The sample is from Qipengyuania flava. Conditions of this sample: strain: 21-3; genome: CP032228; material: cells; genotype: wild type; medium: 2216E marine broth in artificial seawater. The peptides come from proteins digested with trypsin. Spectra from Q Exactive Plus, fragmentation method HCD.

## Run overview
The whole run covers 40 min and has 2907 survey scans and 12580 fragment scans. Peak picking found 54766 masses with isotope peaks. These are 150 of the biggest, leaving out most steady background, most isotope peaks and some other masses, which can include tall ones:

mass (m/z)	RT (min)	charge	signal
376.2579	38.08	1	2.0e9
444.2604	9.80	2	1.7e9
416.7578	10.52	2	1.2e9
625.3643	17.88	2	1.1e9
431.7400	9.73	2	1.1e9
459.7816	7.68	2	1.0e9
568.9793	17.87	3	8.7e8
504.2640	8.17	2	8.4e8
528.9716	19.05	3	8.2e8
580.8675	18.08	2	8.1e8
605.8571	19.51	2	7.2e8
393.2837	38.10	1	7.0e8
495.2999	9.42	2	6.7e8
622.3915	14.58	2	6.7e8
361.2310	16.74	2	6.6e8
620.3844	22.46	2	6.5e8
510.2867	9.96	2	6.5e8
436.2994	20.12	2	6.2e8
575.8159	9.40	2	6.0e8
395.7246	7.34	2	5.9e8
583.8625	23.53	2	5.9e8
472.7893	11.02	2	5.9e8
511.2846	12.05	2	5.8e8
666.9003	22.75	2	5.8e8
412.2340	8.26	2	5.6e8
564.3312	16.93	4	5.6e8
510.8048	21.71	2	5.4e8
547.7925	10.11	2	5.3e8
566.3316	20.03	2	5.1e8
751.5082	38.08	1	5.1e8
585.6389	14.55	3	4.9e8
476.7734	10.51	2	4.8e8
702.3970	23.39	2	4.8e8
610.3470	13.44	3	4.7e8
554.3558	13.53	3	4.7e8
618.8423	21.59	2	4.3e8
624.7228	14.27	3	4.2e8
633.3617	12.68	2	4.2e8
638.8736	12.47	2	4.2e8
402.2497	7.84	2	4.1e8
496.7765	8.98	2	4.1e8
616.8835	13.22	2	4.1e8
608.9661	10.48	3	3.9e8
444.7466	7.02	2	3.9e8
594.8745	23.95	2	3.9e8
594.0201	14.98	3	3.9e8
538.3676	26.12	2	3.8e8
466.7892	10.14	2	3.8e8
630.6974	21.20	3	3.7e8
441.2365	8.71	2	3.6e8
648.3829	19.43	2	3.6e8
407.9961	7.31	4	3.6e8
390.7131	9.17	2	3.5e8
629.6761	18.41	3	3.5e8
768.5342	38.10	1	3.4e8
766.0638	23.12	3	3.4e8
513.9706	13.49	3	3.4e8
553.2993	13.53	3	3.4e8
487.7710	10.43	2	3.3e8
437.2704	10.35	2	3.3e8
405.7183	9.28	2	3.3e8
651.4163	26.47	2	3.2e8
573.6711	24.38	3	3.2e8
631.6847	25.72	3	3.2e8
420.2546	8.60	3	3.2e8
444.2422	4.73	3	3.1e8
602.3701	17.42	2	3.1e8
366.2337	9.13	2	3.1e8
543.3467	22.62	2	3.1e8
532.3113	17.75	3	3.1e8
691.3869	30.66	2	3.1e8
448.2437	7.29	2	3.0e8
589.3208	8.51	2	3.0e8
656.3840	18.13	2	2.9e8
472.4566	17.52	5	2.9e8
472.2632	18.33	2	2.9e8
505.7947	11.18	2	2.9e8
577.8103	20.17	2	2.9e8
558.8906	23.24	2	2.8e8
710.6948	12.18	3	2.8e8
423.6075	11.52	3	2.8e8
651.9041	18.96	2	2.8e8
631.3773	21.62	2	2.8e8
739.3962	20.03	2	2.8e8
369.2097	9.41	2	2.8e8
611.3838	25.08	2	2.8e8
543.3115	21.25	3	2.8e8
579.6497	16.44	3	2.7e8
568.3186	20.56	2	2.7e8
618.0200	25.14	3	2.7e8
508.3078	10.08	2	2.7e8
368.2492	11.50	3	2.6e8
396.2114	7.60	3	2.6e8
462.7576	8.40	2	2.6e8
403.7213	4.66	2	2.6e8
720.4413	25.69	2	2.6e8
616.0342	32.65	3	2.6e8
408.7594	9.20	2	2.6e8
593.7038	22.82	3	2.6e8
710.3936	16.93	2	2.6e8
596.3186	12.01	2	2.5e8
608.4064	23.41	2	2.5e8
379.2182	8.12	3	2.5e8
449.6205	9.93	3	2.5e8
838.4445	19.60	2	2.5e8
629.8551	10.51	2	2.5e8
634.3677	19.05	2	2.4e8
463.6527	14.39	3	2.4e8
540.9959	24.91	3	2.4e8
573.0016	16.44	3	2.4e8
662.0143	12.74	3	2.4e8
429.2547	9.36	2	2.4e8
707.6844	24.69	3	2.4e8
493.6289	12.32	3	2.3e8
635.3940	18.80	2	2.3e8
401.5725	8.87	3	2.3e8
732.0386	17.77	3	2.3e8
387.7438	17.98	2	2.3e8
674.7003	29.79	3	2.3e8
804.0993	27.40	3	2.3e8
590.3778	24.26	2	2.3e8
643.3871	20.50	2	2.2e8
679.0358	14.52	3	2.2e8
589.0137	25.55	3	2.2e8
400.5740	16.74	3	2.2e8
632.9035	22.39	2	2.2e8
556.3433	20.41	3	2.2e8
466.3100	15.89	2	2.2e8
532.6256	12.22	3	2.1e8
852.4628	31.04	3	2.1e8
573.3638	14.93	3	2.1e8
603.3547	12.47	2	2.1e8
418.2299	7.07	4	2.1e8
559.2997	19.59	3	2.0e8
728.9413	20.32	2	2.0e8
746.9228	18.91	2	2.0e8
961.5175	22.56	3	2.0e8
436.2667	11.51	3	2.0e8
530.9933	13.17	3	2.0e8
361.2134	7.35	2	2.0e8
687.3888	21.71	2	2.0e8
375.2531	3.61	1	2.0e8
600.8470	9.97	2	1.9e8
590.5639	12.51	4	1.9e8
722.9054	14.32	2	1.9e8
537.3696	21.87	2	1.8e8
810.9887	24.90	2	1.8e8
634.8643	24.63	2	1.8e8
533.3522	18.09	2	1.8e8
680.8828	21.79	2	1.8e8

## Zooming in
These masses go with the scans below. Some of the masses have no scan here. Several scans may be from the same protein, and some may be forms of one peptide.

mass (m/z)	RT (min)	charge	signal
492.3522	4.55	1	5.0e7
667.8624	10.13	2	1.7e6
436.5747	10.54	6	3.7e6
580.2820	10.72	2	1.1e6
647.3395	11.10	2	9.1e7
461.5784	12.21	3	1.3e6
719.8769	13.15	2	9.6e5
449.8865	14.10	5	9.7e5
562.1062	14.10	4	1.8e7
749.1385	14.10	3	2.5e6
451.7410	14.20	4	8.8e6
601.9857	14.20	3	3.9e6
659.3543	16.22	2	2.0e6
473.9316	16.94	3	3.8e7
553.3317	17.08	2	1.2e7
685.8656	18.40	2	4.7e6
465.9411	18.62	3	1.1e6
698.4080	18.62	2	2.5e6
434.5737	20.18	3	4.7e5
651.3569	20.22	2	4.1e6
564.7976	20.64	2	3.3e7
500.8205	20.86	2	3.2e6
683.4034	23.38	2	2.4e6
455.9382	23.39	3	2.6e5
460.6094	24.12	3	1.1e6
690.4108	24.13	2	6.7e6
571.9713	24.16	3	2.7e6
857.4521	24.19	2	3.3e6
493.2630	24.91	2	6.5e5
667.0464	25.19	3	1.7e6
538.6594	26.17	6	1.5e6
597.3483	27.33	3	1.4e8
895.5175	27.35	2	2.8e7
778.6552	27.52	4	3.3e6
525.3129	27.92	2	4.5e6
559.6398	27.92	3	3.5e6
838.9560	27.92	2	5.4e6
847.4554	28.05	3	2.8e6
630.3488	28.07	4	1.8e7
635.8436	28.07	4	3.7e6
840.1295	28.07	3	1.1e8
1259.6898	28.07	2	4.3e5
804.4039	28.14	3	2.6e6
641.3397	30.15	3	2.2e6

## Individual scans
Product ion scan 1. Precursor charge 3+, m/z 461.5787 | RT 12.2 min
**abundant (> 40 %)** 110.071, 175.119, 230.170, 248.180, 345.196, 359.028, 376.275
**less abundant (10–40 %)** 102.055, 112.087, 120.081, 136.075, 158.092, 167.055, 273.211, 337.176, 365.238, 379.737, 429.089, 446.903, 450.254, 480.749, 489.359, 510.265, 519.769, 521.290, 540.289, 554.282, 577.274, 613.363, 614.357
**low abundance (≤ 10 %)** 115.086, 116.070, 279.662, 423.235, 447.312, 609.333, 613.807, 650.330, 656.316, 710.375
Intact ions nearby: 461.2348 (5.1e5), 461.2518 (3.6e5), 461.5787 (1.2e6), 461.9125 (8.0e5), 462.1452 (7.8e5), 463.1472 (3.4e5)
Top candidate: [TMT6plex]-N[Deamidated]GRDTVSFTR - 99%
Ion assignments: [(112.087, "imm R-NH3"), (120.081, "imm F"), (158.092, "y1-NH3"), (175.119, "y1"), (230.170, "cleaved tag"), (279.662, "b3(2+)"), (337.176, "b4(2+)"), (345.196, "b1"), (423.235, "y3"), (480.749, "b7(2+)"), (510.265, "y4"), (519.769, "y9(2+)"), (554.282, "b8(2+)"), (609.333, "y5"), (656.316, "b4-NH3"), (710.375, "y6")]

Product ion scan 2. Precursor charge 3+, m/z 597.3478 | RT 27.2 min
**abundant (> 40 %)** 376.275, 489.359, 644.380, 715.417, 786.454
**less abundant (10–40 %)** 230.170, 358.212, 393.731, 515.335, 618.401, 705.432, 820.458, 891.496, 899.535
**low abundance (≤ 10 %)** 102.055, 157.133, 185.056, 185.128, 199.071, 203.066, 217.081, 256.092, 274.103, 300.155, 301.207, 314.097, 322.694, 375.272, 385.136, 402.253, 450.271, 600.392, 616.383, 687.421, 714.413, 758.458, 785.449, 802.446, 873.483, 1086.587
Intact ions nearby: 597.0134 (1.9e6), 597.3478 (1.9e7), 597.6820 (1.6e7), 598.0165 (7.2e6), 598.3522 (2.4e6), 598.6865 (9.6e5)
Top candidate: [TMT6plex]-ATLEAALADSELK[TMT6plex] - 99%
Ion assignments: [(102.055, "imm E"), (157.133, "AL-CO internal"), (185.056, "DS-H2O internal"), (185.128, "AL internal"), (199.071, "SE-H2O internal"), (203.066, "DS internal"), (217.081, "SE internal"), (230.170, "cleaved tag"), (256.092, "ADS-H2O internal"), (274.103, "ADS internal"), (300.155, "LAD internal"), (301.207, "b1"), (376.275, "y1"), (402.253, "b2"), (489.359, "y2"), (515.335, "b3"), (600.392, "y3-H2O"), (616.383, "a4"), (618.401, "y3"), (644.380, "b4"), (687.421, "y4-H2O"), (705.432, "y4"), (715.417, "b5"), (758.458, "a6"), (786.454, "b6"), (802.446, "y5-H2O"), (820.458, "y5"), (873.483, "y6-H2O"), (891.496, "y6"), (899.535, "b7")]

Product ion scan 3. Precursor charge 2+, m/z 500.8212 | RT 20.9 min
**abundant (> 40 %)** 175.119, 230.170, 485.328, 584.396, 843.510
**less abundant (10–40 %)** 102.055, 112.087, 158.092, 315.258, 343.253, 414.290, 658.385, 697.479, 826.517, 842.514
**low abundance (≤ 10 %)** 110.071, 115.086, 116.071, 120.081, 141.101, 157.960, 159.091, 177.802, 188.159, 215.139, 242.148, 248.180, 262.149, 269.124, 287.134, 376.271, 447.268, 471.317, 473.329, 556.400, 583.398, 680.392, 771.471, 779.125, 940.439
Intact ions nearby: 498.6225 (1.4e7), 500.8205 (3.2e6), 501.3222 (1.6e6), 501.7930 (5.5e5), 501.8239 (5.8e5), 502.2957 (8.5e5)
Top candidate: [TMT6plex]-LAAVLER - 99%
Ion assignments: [(102.055, "imm E"), (112.087, "imm R-NH3"), (158.092, "y1-NH3"), (175.119, "y1"), (230.170, "cleaved tag"), (242.148, "AAV internal"), (287.134, "y2-NH3"), (315.258, "a1"), (343.253, "b1"), (414.290, "b2"), (485.328, "b3"), (556.400, "a4"), (584.396, "b4"), (658.385, "y6"), (697.479, "b5"), (826.517, "b6")]

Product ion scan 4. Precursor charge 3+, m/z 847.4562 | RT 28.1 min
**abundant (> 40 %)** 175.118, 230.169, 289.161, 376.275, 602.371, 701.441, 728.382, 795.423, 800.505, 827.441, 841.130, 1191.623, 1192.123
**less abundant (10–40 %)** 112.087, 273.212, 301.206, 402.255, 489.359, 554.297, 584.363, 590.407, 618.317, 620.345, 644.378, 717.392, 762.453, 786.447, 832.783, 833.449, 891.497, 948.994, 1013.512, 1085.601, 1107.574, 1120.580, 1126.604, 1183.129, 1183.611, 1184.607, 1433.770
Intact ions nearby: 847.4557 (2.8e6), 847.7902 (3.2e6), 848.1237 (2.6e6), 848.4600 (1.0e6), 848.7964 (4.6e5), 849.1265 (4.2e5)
Top candidate: [TMT6plex]-ATLEAALADSELK[TMT6plex]ESLEGGR plus a sodium ion in place of a proton (+21.982 Da), site not determined - 40%
Ion assignments: [(112.087, "imm R-NH3"), (175.118, "y1"), (230.169, "cleaved tag"), (273.212, "a1"), (289.161, "y3"), (301.206, "b1"), (402.255, "b2"), (618.317, "y6"), (644.378, "b4"), (717.392, "y11(2+)"), (786.447, "b6"), (948.994, "y16(2+)"), (1013.512, "y17(2+)"), (1107.574, "b9"), (1120.580, "y19(2+)"), (1126.604, "b17(2+)"), (1183.611, "b19(2+)"), (1433.770, "y11")]

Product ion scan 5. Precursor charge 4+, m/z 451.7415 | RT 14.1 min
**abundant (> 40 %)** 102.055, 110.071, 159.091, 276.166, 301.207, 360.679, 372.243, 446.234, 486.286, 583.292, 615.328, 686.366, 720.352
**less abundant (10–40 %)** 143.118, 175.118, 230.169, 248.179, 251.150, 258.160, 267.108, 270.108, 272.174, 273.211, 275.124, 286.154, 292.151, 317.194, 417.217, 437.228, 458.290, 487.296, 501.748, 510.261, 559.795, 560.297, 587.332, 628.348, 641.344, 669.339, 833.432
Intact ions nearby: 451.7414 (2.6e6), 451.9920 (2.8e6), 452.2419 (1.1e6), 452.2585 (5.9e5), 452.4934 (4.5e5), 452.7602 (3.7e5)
Top candidate: [TMT6plex]-AANEAVWLHHEAAR - 99%
Ion assignments: [(102.055, "imm E"), (110.071, "imm H"), (159.091, "imm W"), (175.118, "y1"), (230.169, "cleaved tag"), (251.150, "LH internal"), (258.160, "VW-CO internal"), (267.108, "HE internal"), (273.211, "a1"), (275.124, "HH internal"), (286.154, "VW internal"), (292.151, "y5(2+)"), (301.207, "b1"), (317.194, "y3"), (360.679, "y6(2+)"), (372.243, "b2"), (417.217, "y7(2+)"), (437.228, "WLH internal"), (446.234, "y4"), (458.290, "a3"), (486.286, "b3"), (501.748, "y8-NH3(2+)"), (510.261, "y8(2+)"), (559.795, "y9(2+)"), (560.297, "y9(2+)+i"), (583.292, "y5"), (587.332, "a4"), (615.328, "b4"), (669.339, "b5-NH3"), (686.366, "b5"), (720.352, "y6"), (833.432, "y7")]

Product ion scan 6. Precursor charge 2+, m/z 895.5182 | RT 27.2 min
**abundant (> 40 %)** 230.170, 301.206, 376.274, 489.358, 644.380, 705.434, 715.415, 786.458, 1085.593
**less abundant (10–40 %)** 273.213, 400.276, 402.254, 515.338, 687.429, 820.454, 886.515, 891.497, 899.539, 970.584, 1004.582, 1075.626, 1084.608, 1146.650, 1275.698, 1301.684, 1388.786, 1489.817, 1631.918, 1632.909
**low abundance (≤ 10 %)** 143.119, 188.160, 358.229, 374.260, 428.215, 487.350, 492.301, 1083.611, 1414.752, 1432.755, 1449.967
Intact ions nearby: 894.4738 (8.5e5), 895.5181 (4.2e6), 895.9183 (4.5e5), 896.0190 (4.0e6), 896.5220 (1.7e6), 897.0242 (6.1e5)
Same neutral mass as scan 2, at another charge and at about the same time. Shared peaks include scan 2's b5, b6, b7, y1, y2, y4, y5 and y6.
Top candidate: [TMT6plex]-ATLEAALADSELK[TMT6plex] - 99%
Ion assignments: [(230.170, "cleaved tag"), (273.213, "a1"), (301.206, "b1"), (374.260, "a2"), (376.274, "y1"), (402.254, "b2"), (487.350, "a3"), (489.358, "y2"), (515.338, "b3"), (644.380, "b4"), (687.429, "y4-H2O"), (705.434, "y4"), (715.415, "b5"), (786.458, "b6"), (820.454, "y5"), (886.515, "precursor-H2O(2+)"), (891.497, "y6"), (899.539, "b7"), (970.584, "b8"), (1004.582, "y7"), (1075.626, "y8"), (1085.593, "b9"), (1146.650, "y9"), (1275.698, "y10"), (1301.684, "b11"), (1388.786, "y11"), (1414.752, "b12"), (1489.817, "y12")]

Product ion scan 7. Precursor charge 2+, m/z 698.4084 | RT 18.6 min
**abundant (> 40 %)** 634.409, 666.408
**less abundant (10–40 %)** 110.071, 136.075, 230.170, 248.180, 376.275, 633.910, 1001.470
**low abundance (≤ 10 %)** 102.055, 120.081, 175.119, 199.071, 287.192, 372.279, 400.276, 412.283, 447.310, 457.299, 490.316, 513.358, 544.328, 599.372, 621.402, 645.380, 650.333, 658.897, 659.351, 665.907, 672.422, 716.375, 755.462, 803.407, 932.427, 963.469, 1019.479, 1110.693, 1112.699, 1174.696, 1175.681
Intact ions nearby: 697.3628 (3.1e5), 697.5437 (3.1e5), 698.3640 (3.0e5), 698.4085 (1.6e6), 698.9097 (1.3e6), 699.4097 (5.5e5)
Top candidate: [TMT6plex]-GLLM[Oxidation]M[Oxidation]VNK[TMT6plex] - 90%
Ion assignments: [(230.170, "cleaved tag"), (287.192, "b1"), (372.279, "a2"), (376.275, "y1"), (400.276, "b2"), (490.316, "y2"), (513.358, "b3"), (666.408, "precursor-CH4SO(2+)"), (672.422, "y4-CH4SO")]

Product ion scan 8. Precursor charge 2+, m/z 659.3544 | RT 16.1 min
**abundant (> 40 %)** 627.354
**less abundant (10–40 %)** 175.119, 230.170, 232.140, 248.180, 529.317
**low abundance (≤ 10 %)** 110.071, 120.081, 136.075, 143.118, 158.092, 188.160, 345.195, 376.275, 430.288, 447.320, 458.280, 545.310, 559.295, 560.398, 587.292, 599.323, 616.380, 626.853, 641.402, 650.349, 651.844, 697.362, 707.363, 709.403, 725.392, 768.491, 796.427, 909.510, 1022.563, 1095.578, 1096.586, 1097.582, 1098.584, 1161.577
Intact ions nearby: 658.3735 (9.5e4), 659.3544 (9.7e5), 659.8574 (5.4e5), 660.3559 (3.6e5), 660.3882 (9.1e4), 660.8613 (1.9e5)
Top candidate: [TMT6plex]-DLAPM[Oxidation]IAEGR - 99%
Ion assignments: [(158.092, "y1-NH3"), (175.119, "y1"), (230.170, "cleaved tag"), (232.140, "y2"), (345.195, "b1"), (430.288, "a2"), (458.280, "b2"), (529.317, "b3"), (627.354, "precursor-CH4SO(2+)"), (650.349, "precursor-H2O(2+)"), (709.403, "b5-CH4SO"), (725.392, "y7-CH4SO"), (796.427, "y8-CH4SO"), (909.510, "y9-CH4SO"), (1022.563, "b8-CH4SO")]

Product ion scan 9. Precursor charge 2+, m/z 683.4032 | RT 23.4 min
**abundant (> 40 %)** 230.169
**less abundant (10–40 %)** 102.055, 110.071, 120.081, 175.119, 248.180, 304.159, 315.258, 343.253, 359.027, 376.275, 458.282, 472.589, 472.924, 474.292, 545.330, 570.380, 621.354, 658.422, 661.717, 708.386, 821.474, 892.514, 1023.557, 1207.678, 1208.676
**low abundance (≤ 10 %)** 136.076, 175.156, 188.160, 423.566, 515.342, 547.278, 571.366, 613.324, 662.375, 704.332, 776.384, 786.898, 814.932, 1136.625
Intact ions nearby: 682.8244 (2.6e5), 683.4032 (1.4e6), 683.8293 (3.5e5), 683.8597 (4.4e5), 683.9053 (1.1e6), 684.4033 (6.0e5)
Top candidate: [TMT6plex]-IMALSGGMK[TMT6plex] - 99%
Ion assignments: [(230.169, "cleaved tag"), (315.258, "a1"), (343.253, "b1"), (376.275, "y1"), (474.292, "b2"), (545.330, "b3"), (621.354, "y4"), (658.422, "b4"), (708.386, "y5"), (821.474, "y6"), (892.514, "y7"), (1023.557, "y8")]

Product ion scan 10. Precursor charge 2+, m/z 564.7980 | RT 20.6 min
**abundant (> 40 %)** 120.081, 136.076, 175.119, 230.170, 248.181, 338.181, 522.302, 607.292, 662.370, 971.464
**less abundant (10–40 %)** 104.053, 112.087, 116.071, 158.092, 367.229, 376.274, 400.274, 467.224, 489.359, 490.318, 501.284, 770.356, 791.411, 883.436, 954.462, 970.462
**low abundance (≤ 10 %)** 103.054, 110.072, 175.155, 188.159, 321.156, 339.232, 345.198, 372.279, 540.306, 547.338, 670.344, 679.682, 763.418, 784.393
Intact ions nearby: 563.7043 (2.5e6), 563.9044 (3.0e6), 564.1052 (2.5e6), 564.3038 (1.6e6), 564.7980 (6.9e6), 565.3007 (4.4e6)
Top candidate: [TMT6plex]-GIFDEYR - 80%
Ion assignments: [(112.087, "imm R-NH3"), (120.081, "imm F"), (136.076, "imm Y"), (158.092, "y1-NH3"), (175.119, "y1"), (230.170, "cleaved tag"), (321.156, "y2-NH3"), (338.181, "y2"), (372.279, "a2"), (400.274, "b2"), (467.224, "y3"), (547.338, "b3"), (662.370, "b4"), (763.418, "a5"), (791.411, "b5")]

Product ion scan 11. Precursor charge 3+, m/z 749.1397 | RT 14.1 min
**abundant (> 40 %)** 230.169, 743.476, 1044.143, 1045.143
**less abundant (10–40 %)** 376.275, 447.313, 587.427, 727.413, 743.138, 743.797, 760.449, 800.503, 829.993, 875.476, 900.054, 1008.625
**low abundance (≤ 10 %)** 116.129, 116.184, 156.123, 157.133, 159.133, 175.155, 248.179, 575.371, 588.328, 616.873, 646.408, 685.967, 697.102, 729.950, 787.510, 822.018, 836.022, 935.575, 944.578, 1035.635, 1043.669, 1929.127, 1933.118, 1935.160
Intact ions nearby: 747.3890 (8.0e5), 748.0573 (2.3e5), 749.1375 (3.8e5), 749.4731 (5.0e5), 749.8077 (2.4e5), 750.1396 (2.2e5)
Top candidate: [TMT6plex]-K[TMT6plex]AEIIK[TMT6plex]DNAQAK[TMT6plex] - 99%
Ion assignments: [(230.169, "cleaved tag"), (376.275, "y1"), (447.313, "y2"), (575.371, "y3"), (587.427, "b1"), (616.873, "y7(2+)"), (646.408, "y4"), (685.967, "b6(2+)"), (729.950, "y9(2+)"), (743.138, "precursor-H2O(3+)"), (743.476, "b7(2+)"), (760.449, "y5"), (787.510, "b3"), (800.503, "b8(2+)"), (829.993, "y11(2+)"), (836.022, "b9(2+)"), (875.476, "y6"), (900.054, "b10(2+)"), (935.575, "b11(2+)")]

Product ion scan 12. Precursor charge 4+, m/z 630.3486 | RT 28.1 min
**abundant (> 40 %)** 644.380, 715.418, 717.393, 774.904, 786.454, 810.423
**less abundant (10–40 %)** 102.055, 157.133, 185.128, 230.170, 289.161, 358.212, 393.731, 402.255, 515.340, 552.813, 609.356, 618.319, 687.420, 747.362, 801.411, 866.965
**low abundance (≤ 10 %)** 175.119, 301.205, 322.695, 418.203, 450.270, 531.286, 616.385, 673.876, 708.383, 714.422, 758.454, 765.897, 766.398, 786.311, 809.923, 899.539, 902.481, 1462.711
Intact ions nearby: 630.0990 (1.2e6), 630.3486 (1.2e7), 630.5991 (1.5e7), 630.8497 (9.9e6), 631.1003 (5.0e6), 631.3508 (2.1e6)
Compared with scan 6, this peptide measures about 728.34 Da heavier. Shared peaks include scan 6's b1, b2, b3, b4, b5, b6 and b7.
Top candidate: [TMT6plex]-ATLEAALADSELK[TMT6plex]ESLEGGR - 99%
Ion assignments: [(102.055, "imm E"), (157.133, "AL-CO internal"), (175.119, "y1"), (185.128, "AL internal"), (230.170, "cleaved tag"), (289.161, "y3"), (301.205, "b1"), (402.255, "b2"), (418.203, "y4"), (515.340, "b3"), (531.286, "y5"), (552.813, "y8(2+)"), (609.356, "y9(2+)"), (616.385, "a4"), (618.319, "y6"), (644.380, "b4"), (673.876, "y10(2+)"), (687.420, "a5"), (708.383, "y11-H2O(2+)"), (715.418, "b5"), (717.393, "y11(2+)"), (747.362, "y7"), (758.454, "a6"), (765.897, "y12-H2O(2+)"), (766.398, "y12-NH3(2+)"), (774.904, "y12(2+)"), (786.454, "b6"), (801.411, "y13-H2O(2+)"), (810.423, "y13(2+)"), (866.965, "y14(2+)"), (899.539, "b7"), (902.481, "y15(2+)")]

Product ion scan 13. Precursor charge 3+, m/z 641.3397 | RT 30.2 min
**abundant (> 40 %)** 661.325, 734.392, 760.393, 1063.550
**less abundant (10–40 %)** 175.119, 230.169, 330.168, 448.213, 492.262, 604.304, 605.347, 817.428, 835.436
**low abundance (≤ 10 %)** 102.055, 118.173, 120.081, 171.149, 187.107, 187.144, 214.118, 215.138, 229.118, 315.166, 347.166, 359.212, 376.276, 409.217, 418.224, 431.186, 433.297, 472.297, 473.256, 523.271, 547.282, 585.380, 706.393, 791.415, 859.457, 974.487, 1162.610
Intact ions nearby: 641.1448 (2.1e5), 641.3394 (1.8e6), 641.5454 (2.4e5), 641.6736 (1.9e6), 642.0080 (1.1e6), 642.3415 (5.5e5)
Top candidate: [TMT6plex]-FDLETLDVVGGVTGDR - 99%
Ion assignments: [(102.055, "imm E"), (120.081, "imm F"), (175.119, "y1"), (187.144, "TL-CO internal"), (214.118, "VGG internal"), (215.138, "TL internal"), (229.118, "DL internal"), (230.169, "cleaved tag"), (315.166, "GGVT internal"), (347.166, "y3"), (431.186, "y4-NH3"), (448.213, "y4"), (492.262, "b2"), (547.282, "y5"), (604.304, "y6"), (605.347, "b3"), (661.325, "y7"), (706.393, "a4"), (734.392, "b4"), (760.393, "y8"), (817.428, "b5-H2O"), (835.436, "b5"), (859.457, "y9"), (974.487, "y10"), (1063.550, "b7"), (1162.610, "b8")]

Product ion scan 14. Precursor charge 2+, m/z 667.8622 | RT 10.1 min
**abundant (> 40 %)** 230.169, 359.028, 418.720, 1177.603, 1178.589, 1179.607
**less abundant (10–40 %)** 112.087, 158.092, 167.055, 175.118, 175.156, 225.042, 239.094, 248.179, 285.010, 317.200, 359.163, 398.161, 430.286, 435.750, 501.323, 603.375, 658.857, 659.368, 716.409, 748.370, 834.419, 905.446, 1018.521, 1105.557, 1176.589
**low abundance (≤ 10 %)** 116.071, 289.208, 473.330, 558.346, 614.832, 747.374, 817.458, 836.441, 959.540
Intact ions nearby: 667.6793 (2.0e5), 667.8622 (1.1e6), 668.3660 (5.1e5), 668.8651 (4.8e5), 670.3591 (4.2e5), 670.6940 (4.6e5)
Top candidate: [TMT6plex]-SLASGATAASGGR - 99%
Ion assignments: [(112.087, "imm R-NH3"), (158.092, "y1-NH3"), (175.118, "y1"), (230.169, "cleaved tag"), (289.208, "a1"), (317.200, "b1"), (359.163, "y4-NH3"), (430.286, "b2"), (473.330, "a3"), (501.323, "b3"), (658.857, "precursor-H2O(2+)"), (716.409, "b6"), (747.374, "y9"), (817.458, "b7"), (834.419, "y10"), (905.446, "y11"), (959.540, "b9"), (1018.521, "y12")]

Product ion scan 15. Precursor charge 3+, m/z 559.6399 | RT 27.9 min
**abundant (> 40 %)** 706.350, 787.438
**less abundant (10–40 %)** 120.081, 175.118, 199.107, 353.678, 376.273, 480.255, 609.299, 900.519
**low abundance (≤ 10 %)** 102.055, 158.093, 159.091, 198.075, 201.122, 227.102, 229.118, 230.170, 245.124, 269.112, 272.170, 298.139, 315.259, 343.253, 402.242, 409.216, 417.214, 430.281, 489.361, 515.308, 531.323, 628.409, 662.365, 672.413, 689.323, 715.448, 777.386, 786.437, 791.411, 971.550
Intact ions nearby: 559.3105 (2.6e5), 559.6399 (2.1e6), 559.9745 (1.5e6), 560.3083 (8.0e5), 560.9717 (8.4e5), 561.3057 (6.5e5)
Top candidate: [TMT6plex]-LSELDIAPEAFSR - 99%
Ion assignments: [(102.055, "imm E"), (120.081, "imm F"), (158.093, "y1-NH3"), (175.118, "y1"), (199.107, "PE-CO internal"), (201.122, "LD-CO internal"), (227.102, "PE internal"), (229.118, "LD internal"), (230.170, "cleaved tag"), (245.124, "y2-NH3"), (298.139, "APE internal"), (315.259, "a1"), (343.253, "b1"), (353.678, "y6(2+)"), (409.216, "y3"), (430.281, "b2"), (480.255, "y4"), (609.299, "y5"), (672.413, "b4"), (689.323, "y6-NH3"), (706.350, "y6"), (777.386, "y7"), (787.438, "b5"), (900.519, "b6"), (971.550, "b7")]

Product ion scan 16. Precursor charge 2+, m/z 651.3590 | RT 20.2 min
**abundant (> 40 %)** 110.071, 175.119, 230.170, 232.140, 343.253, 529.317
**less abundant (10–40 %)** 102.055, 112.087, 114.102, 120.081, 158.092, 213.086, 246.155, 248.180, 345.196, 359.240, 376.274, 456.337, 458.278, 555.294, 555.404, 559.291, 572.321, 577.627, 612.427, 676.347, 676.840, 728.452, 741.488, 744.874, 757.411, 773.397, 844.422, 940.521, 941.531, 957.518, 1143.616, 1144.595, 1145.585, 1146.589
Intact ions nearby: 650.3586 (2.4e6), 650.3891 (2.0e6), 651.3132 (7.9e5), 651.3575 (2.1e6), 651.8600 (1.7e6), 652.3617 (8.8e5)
Against scan 8, the neutral mass is about 15.99 Da lighter. Shared peaks include that scan's b1, b2, b3, y1 and y2.
Top candidate: [TMT6plex]-DLAPMIAEGR - 99%
Ion assignments: [(102.055, "imm E"), (112.087, "imm R-NH3"), (158.092, "y1-NH3"), (175.119, "y1"), (230.170, "cleaved tag"), (232.140, "y2"), (345.196, "b1"), (458.278, "b2"), (529.317, "b3"), (676.347, "y6"), (757.411, "b5"), (773.397, "y7"), (941.531, "b7"), (957.518, "y9")]

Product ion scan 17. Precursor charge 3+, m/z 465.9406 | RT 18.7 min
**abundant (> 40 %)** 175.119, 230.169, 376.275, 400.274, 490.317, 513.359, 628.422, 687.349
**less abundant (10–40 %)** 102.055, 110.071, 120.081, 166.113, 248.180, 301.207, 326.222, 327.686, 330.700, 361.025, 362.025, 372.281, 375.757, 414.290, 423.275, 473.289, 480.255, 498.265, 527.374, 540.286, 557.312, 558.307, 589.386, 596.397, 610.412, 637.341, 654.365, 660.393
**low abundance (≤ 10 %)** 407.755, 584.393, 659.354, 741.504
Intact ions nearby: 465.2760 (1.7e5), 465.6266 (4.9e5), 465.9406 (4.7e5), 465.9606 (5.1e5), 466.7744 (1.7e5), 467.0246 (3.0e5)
Same neutral mass as scan 7, at another charge and at about the same time. The peaks in common include that scan's b2, b3, y1 and y2.
Top candidate: [TMT6plex]-GLLM[Oxidation]M[Oxidation]VNK[TMT6plex] - 99%
Ion assignments: [(230.169, "cleaved tag"), (372.281, "a2"), (376.275, "y1"), (400.274, "b2"), (473.289, "y2-NH3"), (490.317, "y2"), (513.359, "b3"), (589.386, "y3"), (596.397, "b4-CH4SO"), (660.393, "b4")]
Likely also present: [TMT6plex]-ALLTLPPERR/3 at m/z 465.63, with y1 175.119, b2 414.290, b3 527.374, y4 557.312, b4 628.422, y5 654.365, b5 741.504

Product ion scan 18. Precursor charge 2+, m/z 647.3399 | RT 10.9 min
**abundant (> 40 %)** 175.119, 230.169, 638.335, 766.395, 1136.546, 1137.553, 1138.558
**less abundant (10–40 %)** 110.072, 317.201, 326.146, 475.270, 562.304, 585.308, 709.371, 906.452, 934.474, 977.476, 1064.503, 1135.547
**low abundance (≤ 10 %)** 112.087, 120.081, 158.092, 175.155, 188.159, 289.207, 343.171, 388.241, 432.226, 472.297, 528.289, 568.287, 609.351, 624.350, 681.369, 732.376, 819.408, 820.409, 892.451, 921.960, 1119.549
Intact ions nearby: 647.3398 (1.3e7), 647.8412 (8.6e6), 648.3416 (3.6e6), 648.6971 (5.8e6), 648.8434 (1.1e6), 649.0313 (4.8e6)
Top candidate: [TMT6plex]-SASSFGPAGQR - 99%
Ion assignments: [(112.087, "imm R-NH3"), (120.081, "imm F"), (158.092, "y1-NH3"), (175.119, "y1"), (230.169, "cleaved tag"), (289.207, "a1"), (317.201, "b1"), (343.171, "y3-NH3"), (388.241, "b2"), (475.270, "b3"), (528.289, "y5"), (562.304, "b4"), (568.287, "y6-NH3"), (585.308, "y6"), (638.335, "precursor-H2O(2+)"), (709.371, "b5"), (732.376, "y7"), (766.395, "b6"), (819.408, "y8"), (820.409, "y8+i"), (906.452, "y9"), (934.474, "b8"), (977.476, "y10"), (1119.549, "b10")]

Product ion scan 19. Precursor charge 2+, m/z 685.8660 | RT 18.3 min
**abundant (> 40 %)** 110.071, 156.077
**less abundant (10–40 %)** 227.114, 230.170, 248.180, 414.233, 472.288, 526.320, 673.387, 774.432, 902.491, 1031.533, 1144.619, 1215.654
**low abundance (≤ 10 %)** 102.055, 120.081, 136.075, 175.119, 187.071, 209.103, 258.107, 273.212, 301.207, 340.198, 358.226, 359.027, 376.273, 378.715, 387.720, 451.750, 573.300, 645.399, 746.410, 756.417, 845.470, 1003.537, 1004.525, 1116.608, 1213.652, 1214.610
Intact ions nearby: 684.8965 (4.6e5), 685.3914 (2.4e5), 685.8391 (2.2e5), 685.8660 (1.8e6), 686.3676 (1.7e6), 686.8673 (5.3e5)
Top candidate: [TMT6plex]-AGPAFTAGELAH - 99%
Ion assignments: [(102.055, "imm E"), (110.071, "imm H"), (120.081, "imm F"), (156.077, "y1"), (187.071, "GE internal"), (209.103, "y2-H2O"), (227.114, "y2"), (230.170, "cleaved tag"), (258.107, "AGE internal"), (273.212, "a1"), (301.207, "b1"), (340.198, "y3"), (358.226, "b2"), (526.320, "b4"), (673.387, "b5"), (756.417, "b6-H2O"), (774.432, "b6"), (845.470, "b7"), (902.491, "b8"), (1003.537, "a9"), (1031.533, "b9"), (1144.619, "b10"), (1215.654, "b11")]

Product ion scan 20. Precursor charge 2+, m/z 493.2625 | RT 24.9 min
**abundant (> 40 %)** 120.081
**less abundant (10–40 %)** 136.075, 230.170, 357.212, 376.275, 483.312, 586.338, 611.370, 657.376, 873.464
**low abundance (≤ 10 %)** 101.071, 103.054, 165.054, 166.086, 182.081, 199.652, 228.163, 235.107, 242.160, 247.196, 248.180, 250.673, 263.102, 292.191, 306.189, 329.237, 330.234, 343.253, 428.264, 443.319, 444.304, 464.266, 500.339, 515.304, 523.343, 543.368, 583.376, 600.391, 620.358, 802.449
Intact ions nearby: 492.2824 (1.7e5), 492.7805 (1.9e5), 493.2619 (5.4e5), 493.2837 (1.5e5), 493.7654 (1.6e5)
Top candidate: [TMT6plex]-VDAAAFY - 60%
Ion assignments: [(120.081, "imm F"), (136.075, "imm Y"), (182.081, "y1"), (230.170, "cleaved tag"), (329.237, "b1"), (515.304, "b3"), (586.338, "b4"), (657.376, "b5")]

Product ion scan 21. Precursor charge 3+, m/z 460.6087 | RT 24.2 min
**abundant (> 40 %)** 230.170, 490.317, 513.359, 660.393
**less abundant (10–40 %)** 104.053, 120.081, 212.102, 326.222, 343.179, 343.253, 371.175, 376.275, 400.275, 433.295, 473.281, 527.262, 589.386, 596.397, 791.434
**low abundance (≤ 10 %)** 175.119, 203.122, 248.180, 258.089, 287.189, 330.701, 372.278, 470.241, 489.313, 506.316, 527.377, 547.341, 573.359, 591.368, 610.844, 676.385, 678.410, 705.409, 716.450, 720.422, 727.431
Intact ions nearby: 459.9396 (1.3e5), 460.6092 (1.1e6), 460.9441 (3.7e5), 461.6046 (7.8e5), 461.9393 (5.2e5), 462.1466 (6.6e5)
Compared with scan 17, the neutral mass is about 16.00 Da lighter. The peaks in common include scan 17's b2, b3, b4, y1, y2 and y3.
Top candidate: [TMT6plex]-GLLM[Oxidation]MVNK[TMT6plex] - 99%
Ion assignments: [(104.053, "imm M"), (230.170, "cleaved tag"), (287.189, "b1"), (372.278, "a2"), (376.275, "y1"), (400.275, "b2"), (490.317, "y2"), (513.359, "b3"), (589.386, "y3"), (596.397, "b4-CH4SO"), (660.393, "b4"), (720.422, "y4"), (727.431, "b5-CH4SO"), (791.434, "b5")]

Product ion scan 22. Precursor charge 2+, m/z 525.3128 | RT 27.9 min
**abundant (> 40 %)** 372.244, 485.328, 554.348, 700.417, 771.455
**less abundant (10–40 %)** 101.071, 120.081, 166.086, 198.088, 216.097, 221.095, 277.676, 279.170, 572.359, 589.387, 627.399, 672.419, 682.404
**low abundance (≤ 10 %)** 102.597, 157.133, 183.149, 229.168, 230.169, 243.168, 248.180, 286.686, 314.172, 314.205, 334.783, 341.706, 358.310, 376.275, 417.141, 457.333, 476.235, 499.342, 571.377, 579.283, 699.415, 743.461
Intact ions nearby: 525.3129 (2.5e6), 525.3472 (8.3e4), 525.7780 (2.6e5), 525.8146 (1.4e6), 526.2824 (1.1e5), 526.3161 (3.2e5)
Top candidate: [TMT6plex]-AAISQALF - 99%
Ion assignments: [(101.071, "imm Q"), (120.081, "imm F"), (166.086, "y1"), (198.088, "SQ-H2O internal"), (216.097, "SQ internal"), (230.169, "cleaved tag"), (279.170, "y2"), (372.244, "b2"), (457.333, "a3"), (485.328, "b3"), (554.348, "b4-H2O"), (572.359, "b4"), (672.419, "a5"), (682.404, "b5-H2O"), (700.417, "b5"), (743.461, "a6"), (771.455, "b6")]

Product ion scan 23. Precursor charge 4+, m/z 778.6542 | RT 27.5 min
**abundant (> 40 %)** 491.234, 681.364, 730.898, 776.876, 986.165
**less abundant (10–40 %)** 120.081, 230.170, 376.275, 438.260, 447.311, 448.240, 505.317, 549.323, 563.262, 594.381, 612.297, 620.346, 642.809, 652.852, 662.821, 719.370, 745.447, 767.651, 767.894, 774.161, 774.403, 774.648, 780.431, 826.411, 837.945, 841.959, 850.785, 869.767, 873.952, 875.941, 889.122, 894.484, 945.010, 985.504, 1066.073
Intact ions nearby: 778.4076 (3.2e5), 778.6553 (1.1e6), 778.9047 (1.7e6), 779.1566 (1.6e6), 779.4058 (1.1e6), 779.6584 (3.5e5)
Top candidate: [TMT6plex]-W[Dioxidation]DRFDLETLDVVGGVTGDRVDEK[TMT6plex] - 90%
Ion assignments: [(120.081, "imm F"), (230.170, "cleaved tag"), (376.275, "y1"), (438.260, "y5(2+)"), (448.240, "b1"), (491.234, "b5(2+)"), (505.317, "y2"), (563.262, "b2"), (612.297, "b7(2+)"), (620.346, "y3"), (652.852, "y10(2+)"), (662.821, "b8(2+)"), (681.364, "y11(2+)"), (719.370, "b3"), (730.898, "y12(2+)"), (774.403, "precursor-NH3(4+)"), (774.648, "precursor-NH3(4+)+i"), (776.876, "b10(2+)"), (780.431, "y13(2+)"), (826.411, "b11(2+)"), (837.945, "y14(2+)"), (869.767, "b21(3+)"), (875.941, "b12(2+)"), (894.484, "y15(2+)"), (945.010, "y16(2+)"), (1066.073, "y18(2+)")]

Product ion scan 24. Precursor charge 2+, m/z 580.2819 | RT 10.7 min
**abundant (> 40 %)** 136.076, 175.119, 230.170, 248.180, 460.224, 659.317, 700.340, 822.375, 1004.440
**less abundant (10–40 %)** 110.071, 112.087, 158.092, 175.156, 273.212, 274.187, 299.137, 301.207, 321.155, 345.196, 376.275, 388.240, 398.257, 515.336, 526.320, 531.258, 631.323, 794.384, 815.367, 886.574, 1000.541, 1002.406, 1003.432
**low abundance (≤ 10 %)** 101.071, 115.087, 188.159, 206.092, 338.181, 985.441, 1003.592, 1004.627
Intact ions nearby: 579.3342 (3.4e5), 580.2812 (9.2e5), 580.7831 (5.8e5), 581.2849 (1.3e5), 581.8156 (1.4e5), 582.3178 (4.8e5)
Top candidate: [TMT6plex]-DDAQYYR - 99%
Ion assignments: [(101.071, "imm Q"), (112.087, "imm R-NH3"), (136.076, "imm Y"), (158.092, "y1-NH3"), (175.119, "y1"), (230.170, "cleaved tag"), (321.155, "y2-NH3"), (338.181, "y2"), (345.196, "b1"), (460.224, "b2"), (531.258, "b3"), (631.323, "a4"), (659.317, "b4"), (700.340, "y5"), (794.384, "a5"), (815.367, "y6"), (822.375, "b5"), (985.441, "b6")]

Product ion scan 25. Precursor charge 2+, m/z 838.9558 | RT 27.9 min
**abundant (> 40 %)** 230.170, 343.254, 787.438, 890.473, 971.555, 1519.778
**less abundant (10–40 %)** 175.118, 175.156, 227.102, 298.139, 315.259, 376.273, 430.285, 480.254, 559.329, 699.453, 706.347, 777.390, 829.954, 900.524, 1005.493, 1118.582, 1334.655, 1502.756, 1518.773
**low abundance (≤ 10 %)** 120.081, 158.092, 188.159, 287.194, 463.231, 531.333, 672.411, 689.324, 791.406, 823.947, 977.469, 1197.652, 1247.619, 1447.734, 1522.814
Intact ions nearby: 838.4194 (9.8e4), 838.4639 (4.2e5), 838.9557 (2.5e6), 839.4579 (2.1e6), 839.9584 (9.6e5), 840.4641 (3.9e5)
The same neutral mass as scan 15, at another charge and at about the same time. Shared peaks include that scan's b4, b5, b6, b7, y1, y4, y6 and y7.
Top candidate: [TMT6plex]-LSELDIAPEAFSR - 99%
Ion assignments: [(120.081, "imm F"), (158.092, "y1-NH3"), (175.118, "y1"), (227.102, "PE internal"), (230.170, "cleaved tag"), (298.139, "APE internal"), (315.259, "a1"), (343.254, "b1"), (430.285, "b2"), (463.231, "y4-NH3"), (480.254, "y4"), (531.333, "a3"), (559.329, "b3"), (672.411, "b4"), (689.324, "y6-NH3"), (706.347, "y6"), (777.390, "y7"), (787.438, "b5"), (829.954, "precursor-H2O(2+)"), (890.473, "y8"), (900.524, "b6"), (971.555, "b7"), (1005.493, "y9"), (1118.582, "y10"), (1197.652, "b9"), (1247.619, "y11"), (1334.655, "y12")]

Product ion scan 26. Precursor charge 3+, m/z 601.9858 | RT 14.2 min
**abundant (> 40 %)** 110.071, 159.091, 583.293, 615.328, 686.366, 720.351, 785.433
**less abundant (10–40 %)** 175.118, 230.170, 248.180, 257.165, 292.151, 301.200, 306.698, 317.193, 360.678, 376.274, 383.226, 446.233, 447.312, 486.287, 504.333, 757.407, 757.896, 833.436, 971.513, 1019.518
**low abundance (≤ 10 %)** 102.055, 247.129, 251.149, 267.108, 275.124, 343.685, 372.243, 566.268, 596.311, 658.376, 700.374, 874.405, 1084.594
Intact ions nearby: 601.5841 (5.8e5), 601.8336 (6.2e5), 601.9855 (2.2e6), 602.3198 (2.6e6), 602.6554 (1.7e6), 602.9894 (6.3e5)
The same neutral mass as scan 5, at another charge and at about the same time. Shared peaks include scan 5's y1, y3, y4, y5, y5(2+), y6, y6(2+) and y7.
Top candidate: [TMT6plex]-AANEAVWLHHEAAR - 99%
Ion assignments: [(102.055, "imm E"), (110.071, "imm H"), (159.091, "imm W"), (175.118, "y1"), (230.170, "cleaved tag"), (247.129, "HH-CO internal"), (251.149, "LH internal"), (267.108, "HE internal"), (275.124, "HH internal"), (292.151, "y5(2+)"), (317.193, "y3"), (360.678, "y6(2+)"), (372.243, "b2"), (446.233, "y4"), (486.287, "b3"), (566.268, "y5-NH3"), (583.293, "y5"), (596.311, "precursor-NH3(3+)"), (615.328, "b4"), (658.376, "a5"), (686.366, "b5"), (720.351, "y6"), (785.433, "b6"), (833.436, "y7"), (971.513, "b7"), (1019.518, "y8"), (1084.594, "b8")]

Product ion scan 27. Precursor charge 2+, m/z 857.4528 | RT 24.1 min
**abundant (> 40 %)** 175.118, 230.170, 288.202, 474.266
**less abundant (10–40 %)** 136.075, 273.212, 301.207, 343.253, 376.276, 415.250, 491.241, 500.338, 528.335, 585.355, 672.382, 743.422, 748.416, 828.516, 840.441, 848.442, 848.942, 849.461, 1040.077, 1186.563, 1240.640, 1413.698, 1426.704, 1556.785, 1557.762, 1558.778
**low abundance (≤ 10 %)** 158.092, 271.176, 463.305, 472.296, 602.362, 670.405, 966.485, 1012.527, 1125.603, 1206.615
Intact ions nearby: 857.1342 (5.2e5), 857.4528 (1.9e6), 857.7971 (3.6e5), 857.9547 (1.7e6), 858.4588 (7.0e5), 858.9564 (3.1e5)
Top candidate: [TMT6plex]-ANIGYTYLDGELR - 99%
Ion assignments: [(136.075, "imm Y"), (158.092, "y1-NH3"), (175.118, "y1"), (230.170, "cleaved tag"), (271.176, "y2-NH3"), (273.212, "a1"), (288.202, "y2"), (301.207, "b1"), (415.250, "b2"), (474.266, "y4"), (500.338, "a3"), (528.335, "b3"), (585.355, "b4"), (748.416, "b5"), (848.442, "precursor-H2O(2+)"), (848.942, "precursor-NH3(2+)"), (849.461, "b6"), (966.485, "y8"), (1012.527, "b7"), (1125.603, "b8"), (1186.563, "y10"), (1240.640, "b9"), (1413.698, "y12"), (1426.704, "b11")]

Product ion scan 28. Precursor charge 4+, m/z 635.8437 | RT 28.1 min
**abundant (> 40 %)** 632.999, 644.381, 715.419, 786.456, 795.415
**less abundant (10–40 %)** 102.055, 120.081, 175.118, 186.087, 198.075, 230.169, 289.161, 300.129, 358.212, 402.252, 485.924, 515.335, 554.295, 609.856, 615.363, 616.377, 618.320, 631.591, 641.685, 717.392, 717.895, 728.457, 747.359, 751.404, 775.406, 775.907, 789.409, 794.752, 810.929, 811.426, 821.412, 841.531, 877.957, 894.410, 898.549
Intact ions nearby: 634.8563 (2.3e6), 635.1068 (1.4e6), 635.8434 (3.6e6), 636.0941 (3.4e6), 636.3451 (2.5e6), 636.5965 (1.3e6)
Relative to scan 12, the neutral mass is about 21.98 Da heavier. The peaks in common include scan 12's b4, b5, b6, y1, y3, y6, y7 and y11(2+). Moved by the same mass, divided by the ion's charge: that scan's y13(2+) to 821.412, y14(2+) to 877.957.
Top candidate: [TMT6plex]-ATLEAALADSELK[TMT6plex]ESLEGGR with a sodium ion in place of a proton (+21.982 Da) (unlocalised) - 90%
Ion assignments: [(102.055, "imm E"), (175.118, "y1"), (230.169, "cleaved tag"), (289.161, "y3"), (402.252, "b2"), (515.335, "b3"), (618.320, "y6"), (631.591, "precursor-NH3(4+)"), (632.999, "y16(3+)"), (644.381, "b4"), (715.419, "b5"), (717.392, "y11(2+)"), (717.895, "y11(2+)+i"), (747.359, "y7"), (786.456, "b6"), (821.412, "y13(2+)"), (877.957, "y14(2+)")]

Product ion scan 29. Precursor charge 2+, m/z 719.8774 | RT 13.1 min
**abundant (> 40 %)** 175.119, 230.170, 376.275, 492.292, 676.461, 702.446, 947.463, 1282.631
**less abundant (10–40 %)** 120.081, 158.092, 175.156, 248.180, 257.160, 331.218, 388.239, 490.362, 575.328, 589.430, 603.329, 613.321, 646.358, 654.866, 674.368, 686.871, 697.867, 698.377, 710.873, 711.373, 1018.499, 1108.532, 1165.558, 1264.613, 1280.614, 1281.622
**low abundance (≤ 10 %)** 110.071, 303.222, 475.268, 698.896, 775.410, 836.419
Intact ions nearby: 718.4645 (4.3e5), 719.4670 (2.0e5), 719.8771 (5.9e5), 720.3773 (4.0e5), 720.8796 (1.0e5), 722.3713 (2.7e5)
Top candidate: [TMT6plex]-TGSQATGDAFVR - 99%
Ion assignments: [(120.081, "imm F"), (158.092, "y1-NH3"), (175.119, "y1"), (230.170, "cleaved tag"), (257.160, "y2-NH3"), (303.222, "a1"), (331.218, "b1"), (388.239, "b2"), (475.268, "b3"), (492.292, "y4"), (603.329, "b4"), (674.368, "b5"), (710.873, "precursor-H2O(2+)"), (711.373, "precursor-NH3(2+)"), (775.410, "b6"), (836.419, "y8"), (947.463, "b8"), (1018.499, "b9"), (1108.532, "y11"), (1165.558, "b10")]

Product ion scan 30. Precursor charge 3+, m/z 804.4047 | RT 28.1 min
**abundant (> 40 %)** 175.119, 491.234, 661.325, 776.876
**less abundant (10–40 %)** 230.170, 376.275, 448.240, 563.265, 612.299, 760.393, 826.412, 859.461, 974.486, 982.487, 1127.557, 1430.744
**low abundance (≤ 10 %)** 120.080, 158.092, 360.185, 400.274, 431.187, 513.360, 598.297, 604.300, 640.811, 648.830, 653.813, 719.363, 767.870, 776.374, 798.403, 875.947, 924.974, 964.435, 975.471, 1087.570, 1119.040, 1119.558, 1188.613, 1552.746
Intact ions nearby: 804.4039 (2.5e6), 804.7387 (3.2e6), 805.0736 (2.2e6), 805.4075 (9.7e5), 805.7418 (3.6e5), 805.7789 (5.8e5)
Against scan 23, this peptide measures about 700.40 Da lighter. Recurring here: scan 23's b1, b2, b3, b5(2+), b7(2+), b10(2+), b11(2+) and b12(2+).
Top candidate: [TMT6plex]-W[Dioxidation]DRFDLETLDVVGGVTGDR - 90%
Ion assignments: [(120.080, "imm F"), (158.092, "y1-NH3"), (175.119, "y1"), (230.170, "cleaved tag"), (360.185, "b3(2+)"), (431.187, "y4-NH3"), (448.240, "b1"), (491.234, "b5(2+)"), (563.265, "b2"), (604.300, "y6"), (612.299, "b7(2+)"), (653.813, "b8-H2O(2+)"), (661.325, "y7"), (719.363, "b3"), (760.393, "y8"), (767.870, "b10-H2O(2+)"), (776.876, "b10(2+)"), (798.403, "precursor-H2O(3+)"), (826.412, "b11(2+)"), (859.461, "y9"), (875.947, "b12(2+)"), (924.974, "y17(2+)"), (964.435, "b5-NH3"), (974.486, "y10"), (1087.570, "y11"), (1119.040, "b18(2+)"), (1188.613, "y12"), (1430.744, "y14"), (1552.746, "b10")]

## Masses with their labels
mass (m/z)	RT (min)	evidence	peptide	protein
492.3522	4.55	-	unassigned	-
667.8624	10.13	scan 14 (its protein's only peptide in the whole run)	[TMT6plex]-SLASGATAASGGR	Alpha-hydroxy-acid oxidizing protein (A0A5P6NC41) (rests on one peptide)
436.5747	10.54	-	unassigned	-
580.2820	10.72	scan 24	[TMT6plex]-DDAQYYR	TonB-dependent siderophore receptor (A0A5P6NAA3)
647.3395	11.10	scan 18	[TMT6plex]-SASSFGPAGQR	TonB-dependent siderophore receptor (A0A5P6NAA3)
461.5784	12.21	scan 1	[TMT6plex]-N[Deamidated]GRDTVSFTR	TonB-dependent siderophore receptor (A0A5P6NAA3)
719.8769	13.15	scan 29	[TMT6plex]-TGSQATGDAFVR	phyR
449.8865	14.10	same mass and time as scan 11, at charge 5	[TMT6plex]-K[TMT6plex]AEIIK[TMT6plex]DNAQAK[TMT6plex]	rpsO
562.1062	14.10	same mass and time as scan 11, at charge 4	[TMT6plex]-K[TMT6plex]AEIIK[TMT6plex]DNAQAK[TMT6plex]	rpsO
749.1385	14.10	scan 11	[TMT6plex]-K[TMT6plex]AEIIK[TMT6plex]DNAQAK[TMT6plex]	rpsO
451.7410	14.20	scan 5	[TMT6plex]-AANEAVWLHHEAAR	nnrE
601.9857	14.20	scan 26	[TMT6plex]-AANEAVWLHHEAAR	nnrE
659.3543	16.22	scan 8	[TMT6plex]-DLAPM[Oxidation]IAEGR	ntrC
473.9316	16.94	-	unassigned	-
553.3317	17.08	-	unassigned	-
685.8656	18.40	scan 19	[TMT6plex]-AGPAFTAGELAH	nnrE
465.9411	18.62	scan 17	[TMT6plex]-GLLM[Oxidation]M[Oxidation]VNK[TMT6plex]	rpsO
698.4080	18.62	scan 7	[TMT6plex]-GLLM[Oxidation]M[Oxidation]VNK[TMT6plex]	rpsO
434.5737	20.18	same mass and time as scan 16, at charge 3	[TMT6plex]-DLAPMIAEGR	ntrC
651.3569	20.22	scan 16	[TMT6plex]-DLAPMIAEGR	ntrC
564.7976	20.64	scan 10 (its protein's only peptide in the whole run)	[TMT6plex]-GIFDEYR (uncertain)	Transporter (A0A5P6NEB5), if the peptide is right (rests on one peptide)
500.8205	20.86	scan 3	[TMT6plex]-LAAVLER	nnrE
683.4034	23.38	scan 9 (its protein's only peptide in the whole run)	[TMT6plex]-IMALSGGMK[TMT6plex]	ABC transporter ATP-binding protein (A0A5P6NC96) (rests on one peptide)
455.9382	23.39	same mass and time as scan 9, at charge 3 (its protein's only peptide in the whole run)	[TMT6plex]-IMALSGGMK[TMT6plex]	ABC transporter ATP-binding protein (A0A5P6NC96) (rests on one peptide)
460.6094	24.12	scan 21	[TMT6plex]-GLLM[Oxidation]MVNK[TMT6plex]	rpsO
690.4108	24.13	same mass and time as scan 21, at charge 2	[TMT6plex]-GLLM[Oxidation]MVNK[TMT6plex]	rpsO
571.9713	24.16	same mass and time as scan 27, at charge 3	[TMT6plex]-ANIGYTYLDGELR	TonB-dependent siderophore receptor (A0A5P6NAA3)
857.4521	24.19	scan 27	[TMT6plex]-ANIGYTYLDGELR	TonB-dependent siderophore receptor (A0A5P6NAA3)
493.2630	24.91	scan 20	[TMT6plex]-VDAAAFY (uncertain)	TonB-dependent siderophore receptor (A0A5P6NAA3), if the peptide is right
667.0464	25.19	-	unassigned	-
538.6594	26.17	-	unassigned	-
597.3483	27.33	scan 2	[TMT6plex]-ATLEAALADSELK[TMT6plex]	phyR
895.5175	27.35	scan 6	[TMT6plex]-ATLEAALADSELK[TMT6plex]	phyR
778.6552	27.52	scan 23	[TMT6plex]-W[Dioxidation]DRFDLETLDVVGGVTGDRVDEK[TMT6plex]	TonB-dependent siderophore receptor (A0A5P6NAA3)
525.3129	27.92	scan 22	[TMT6plex]-AAISQALF	phyR
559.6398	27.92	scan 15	[TMT6plex]-LSELDIAPEAFSR	ntrC
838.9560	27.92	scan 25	[TMT6plex]-LSELDIAPEAFSR	ntrC
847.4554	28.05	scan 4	[TMT6plex]-ATLEAALADSELK[TMT6plex]ESLEGGR with a sodium ion in place of a proton (+21.982 Da) (unlocalised) (only a guess)	phyR, if the peptide is right
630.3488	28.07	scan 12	[TMT6plex]-ATLEAALADSELK[TMT6plex]ESLEGGR	phyR
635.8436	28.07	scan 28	[TMT6plex]-ATLEAALADSELK[TMT6plex]ESLEGGR with a sodium ion in place of a proton (+21.982 Da) (unlocalised)	phyR
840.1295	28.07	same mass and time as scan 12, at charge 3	[TMT6plex]-ATLEAALADSELK[TMT6plex]ESLEGGR	phyR
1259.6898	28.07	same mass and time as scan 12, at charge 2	[TMT6plex]-ATLEAALADSELK[TMT6plex]ESLEGGR	phyR
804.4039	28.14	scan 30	[TMT6plex]-W[Dioxidation]DRFDLETLDVVGGVTGDR	TonB-dependent siderophore receptor (A0A5P6NAA3)
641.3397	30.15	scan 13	[TMT6plex]-FDLETLDVVGGVTGDR	TonB-dependent siderophore receptor (A0A5P6NAA3)

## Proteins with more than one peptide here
- Scans 1, 13, 18, 23, 24, 27 and 30: 7 peptides of TonB-dependent siderophore receptor (D0Y83_06245, A0A5P6NAA3, Qipengyuania flava). These scans cover residues 127-133, 377-386, 447-469 and 580-603 of its 704 residues. Scan 20 may belong here too.
- Scans 2, 6, 12, 22, 28 and 29: 4 peptides of Response regulator (phyR, A0A222ESD1, Qipengyuania flava). These scans cover residues 22-53 and 248-255 of its 263 residues. Scan 4 may belong here too.
- Scans 3, 5, 19 and 26: 3 peptides of Bifunctional NAD(P)H-hydrate repair enzyme (nnrE, A0A5P6NF93, Qipengyuania flava). These scans cover residues 303-309, 425-438 and 440-451 of its 461 residues.
- Scans 7, 11, 17 and 21: 2 peptides of Small ribosomal subunit protein uS15 (rpsO, A0A222ESS2, Qipengyuania flava). These scans cover residues 8-19 and 55-62 of its 89 residues.
- Scans 8, 15, 16 and 25: 2 peptides of DNA-binding transcriptional regulator NtrC (ntrC, A0A5P6NCI3, Qipengyuania flava). These scans cover residues 280-289 and 456-468 of its 470 residues.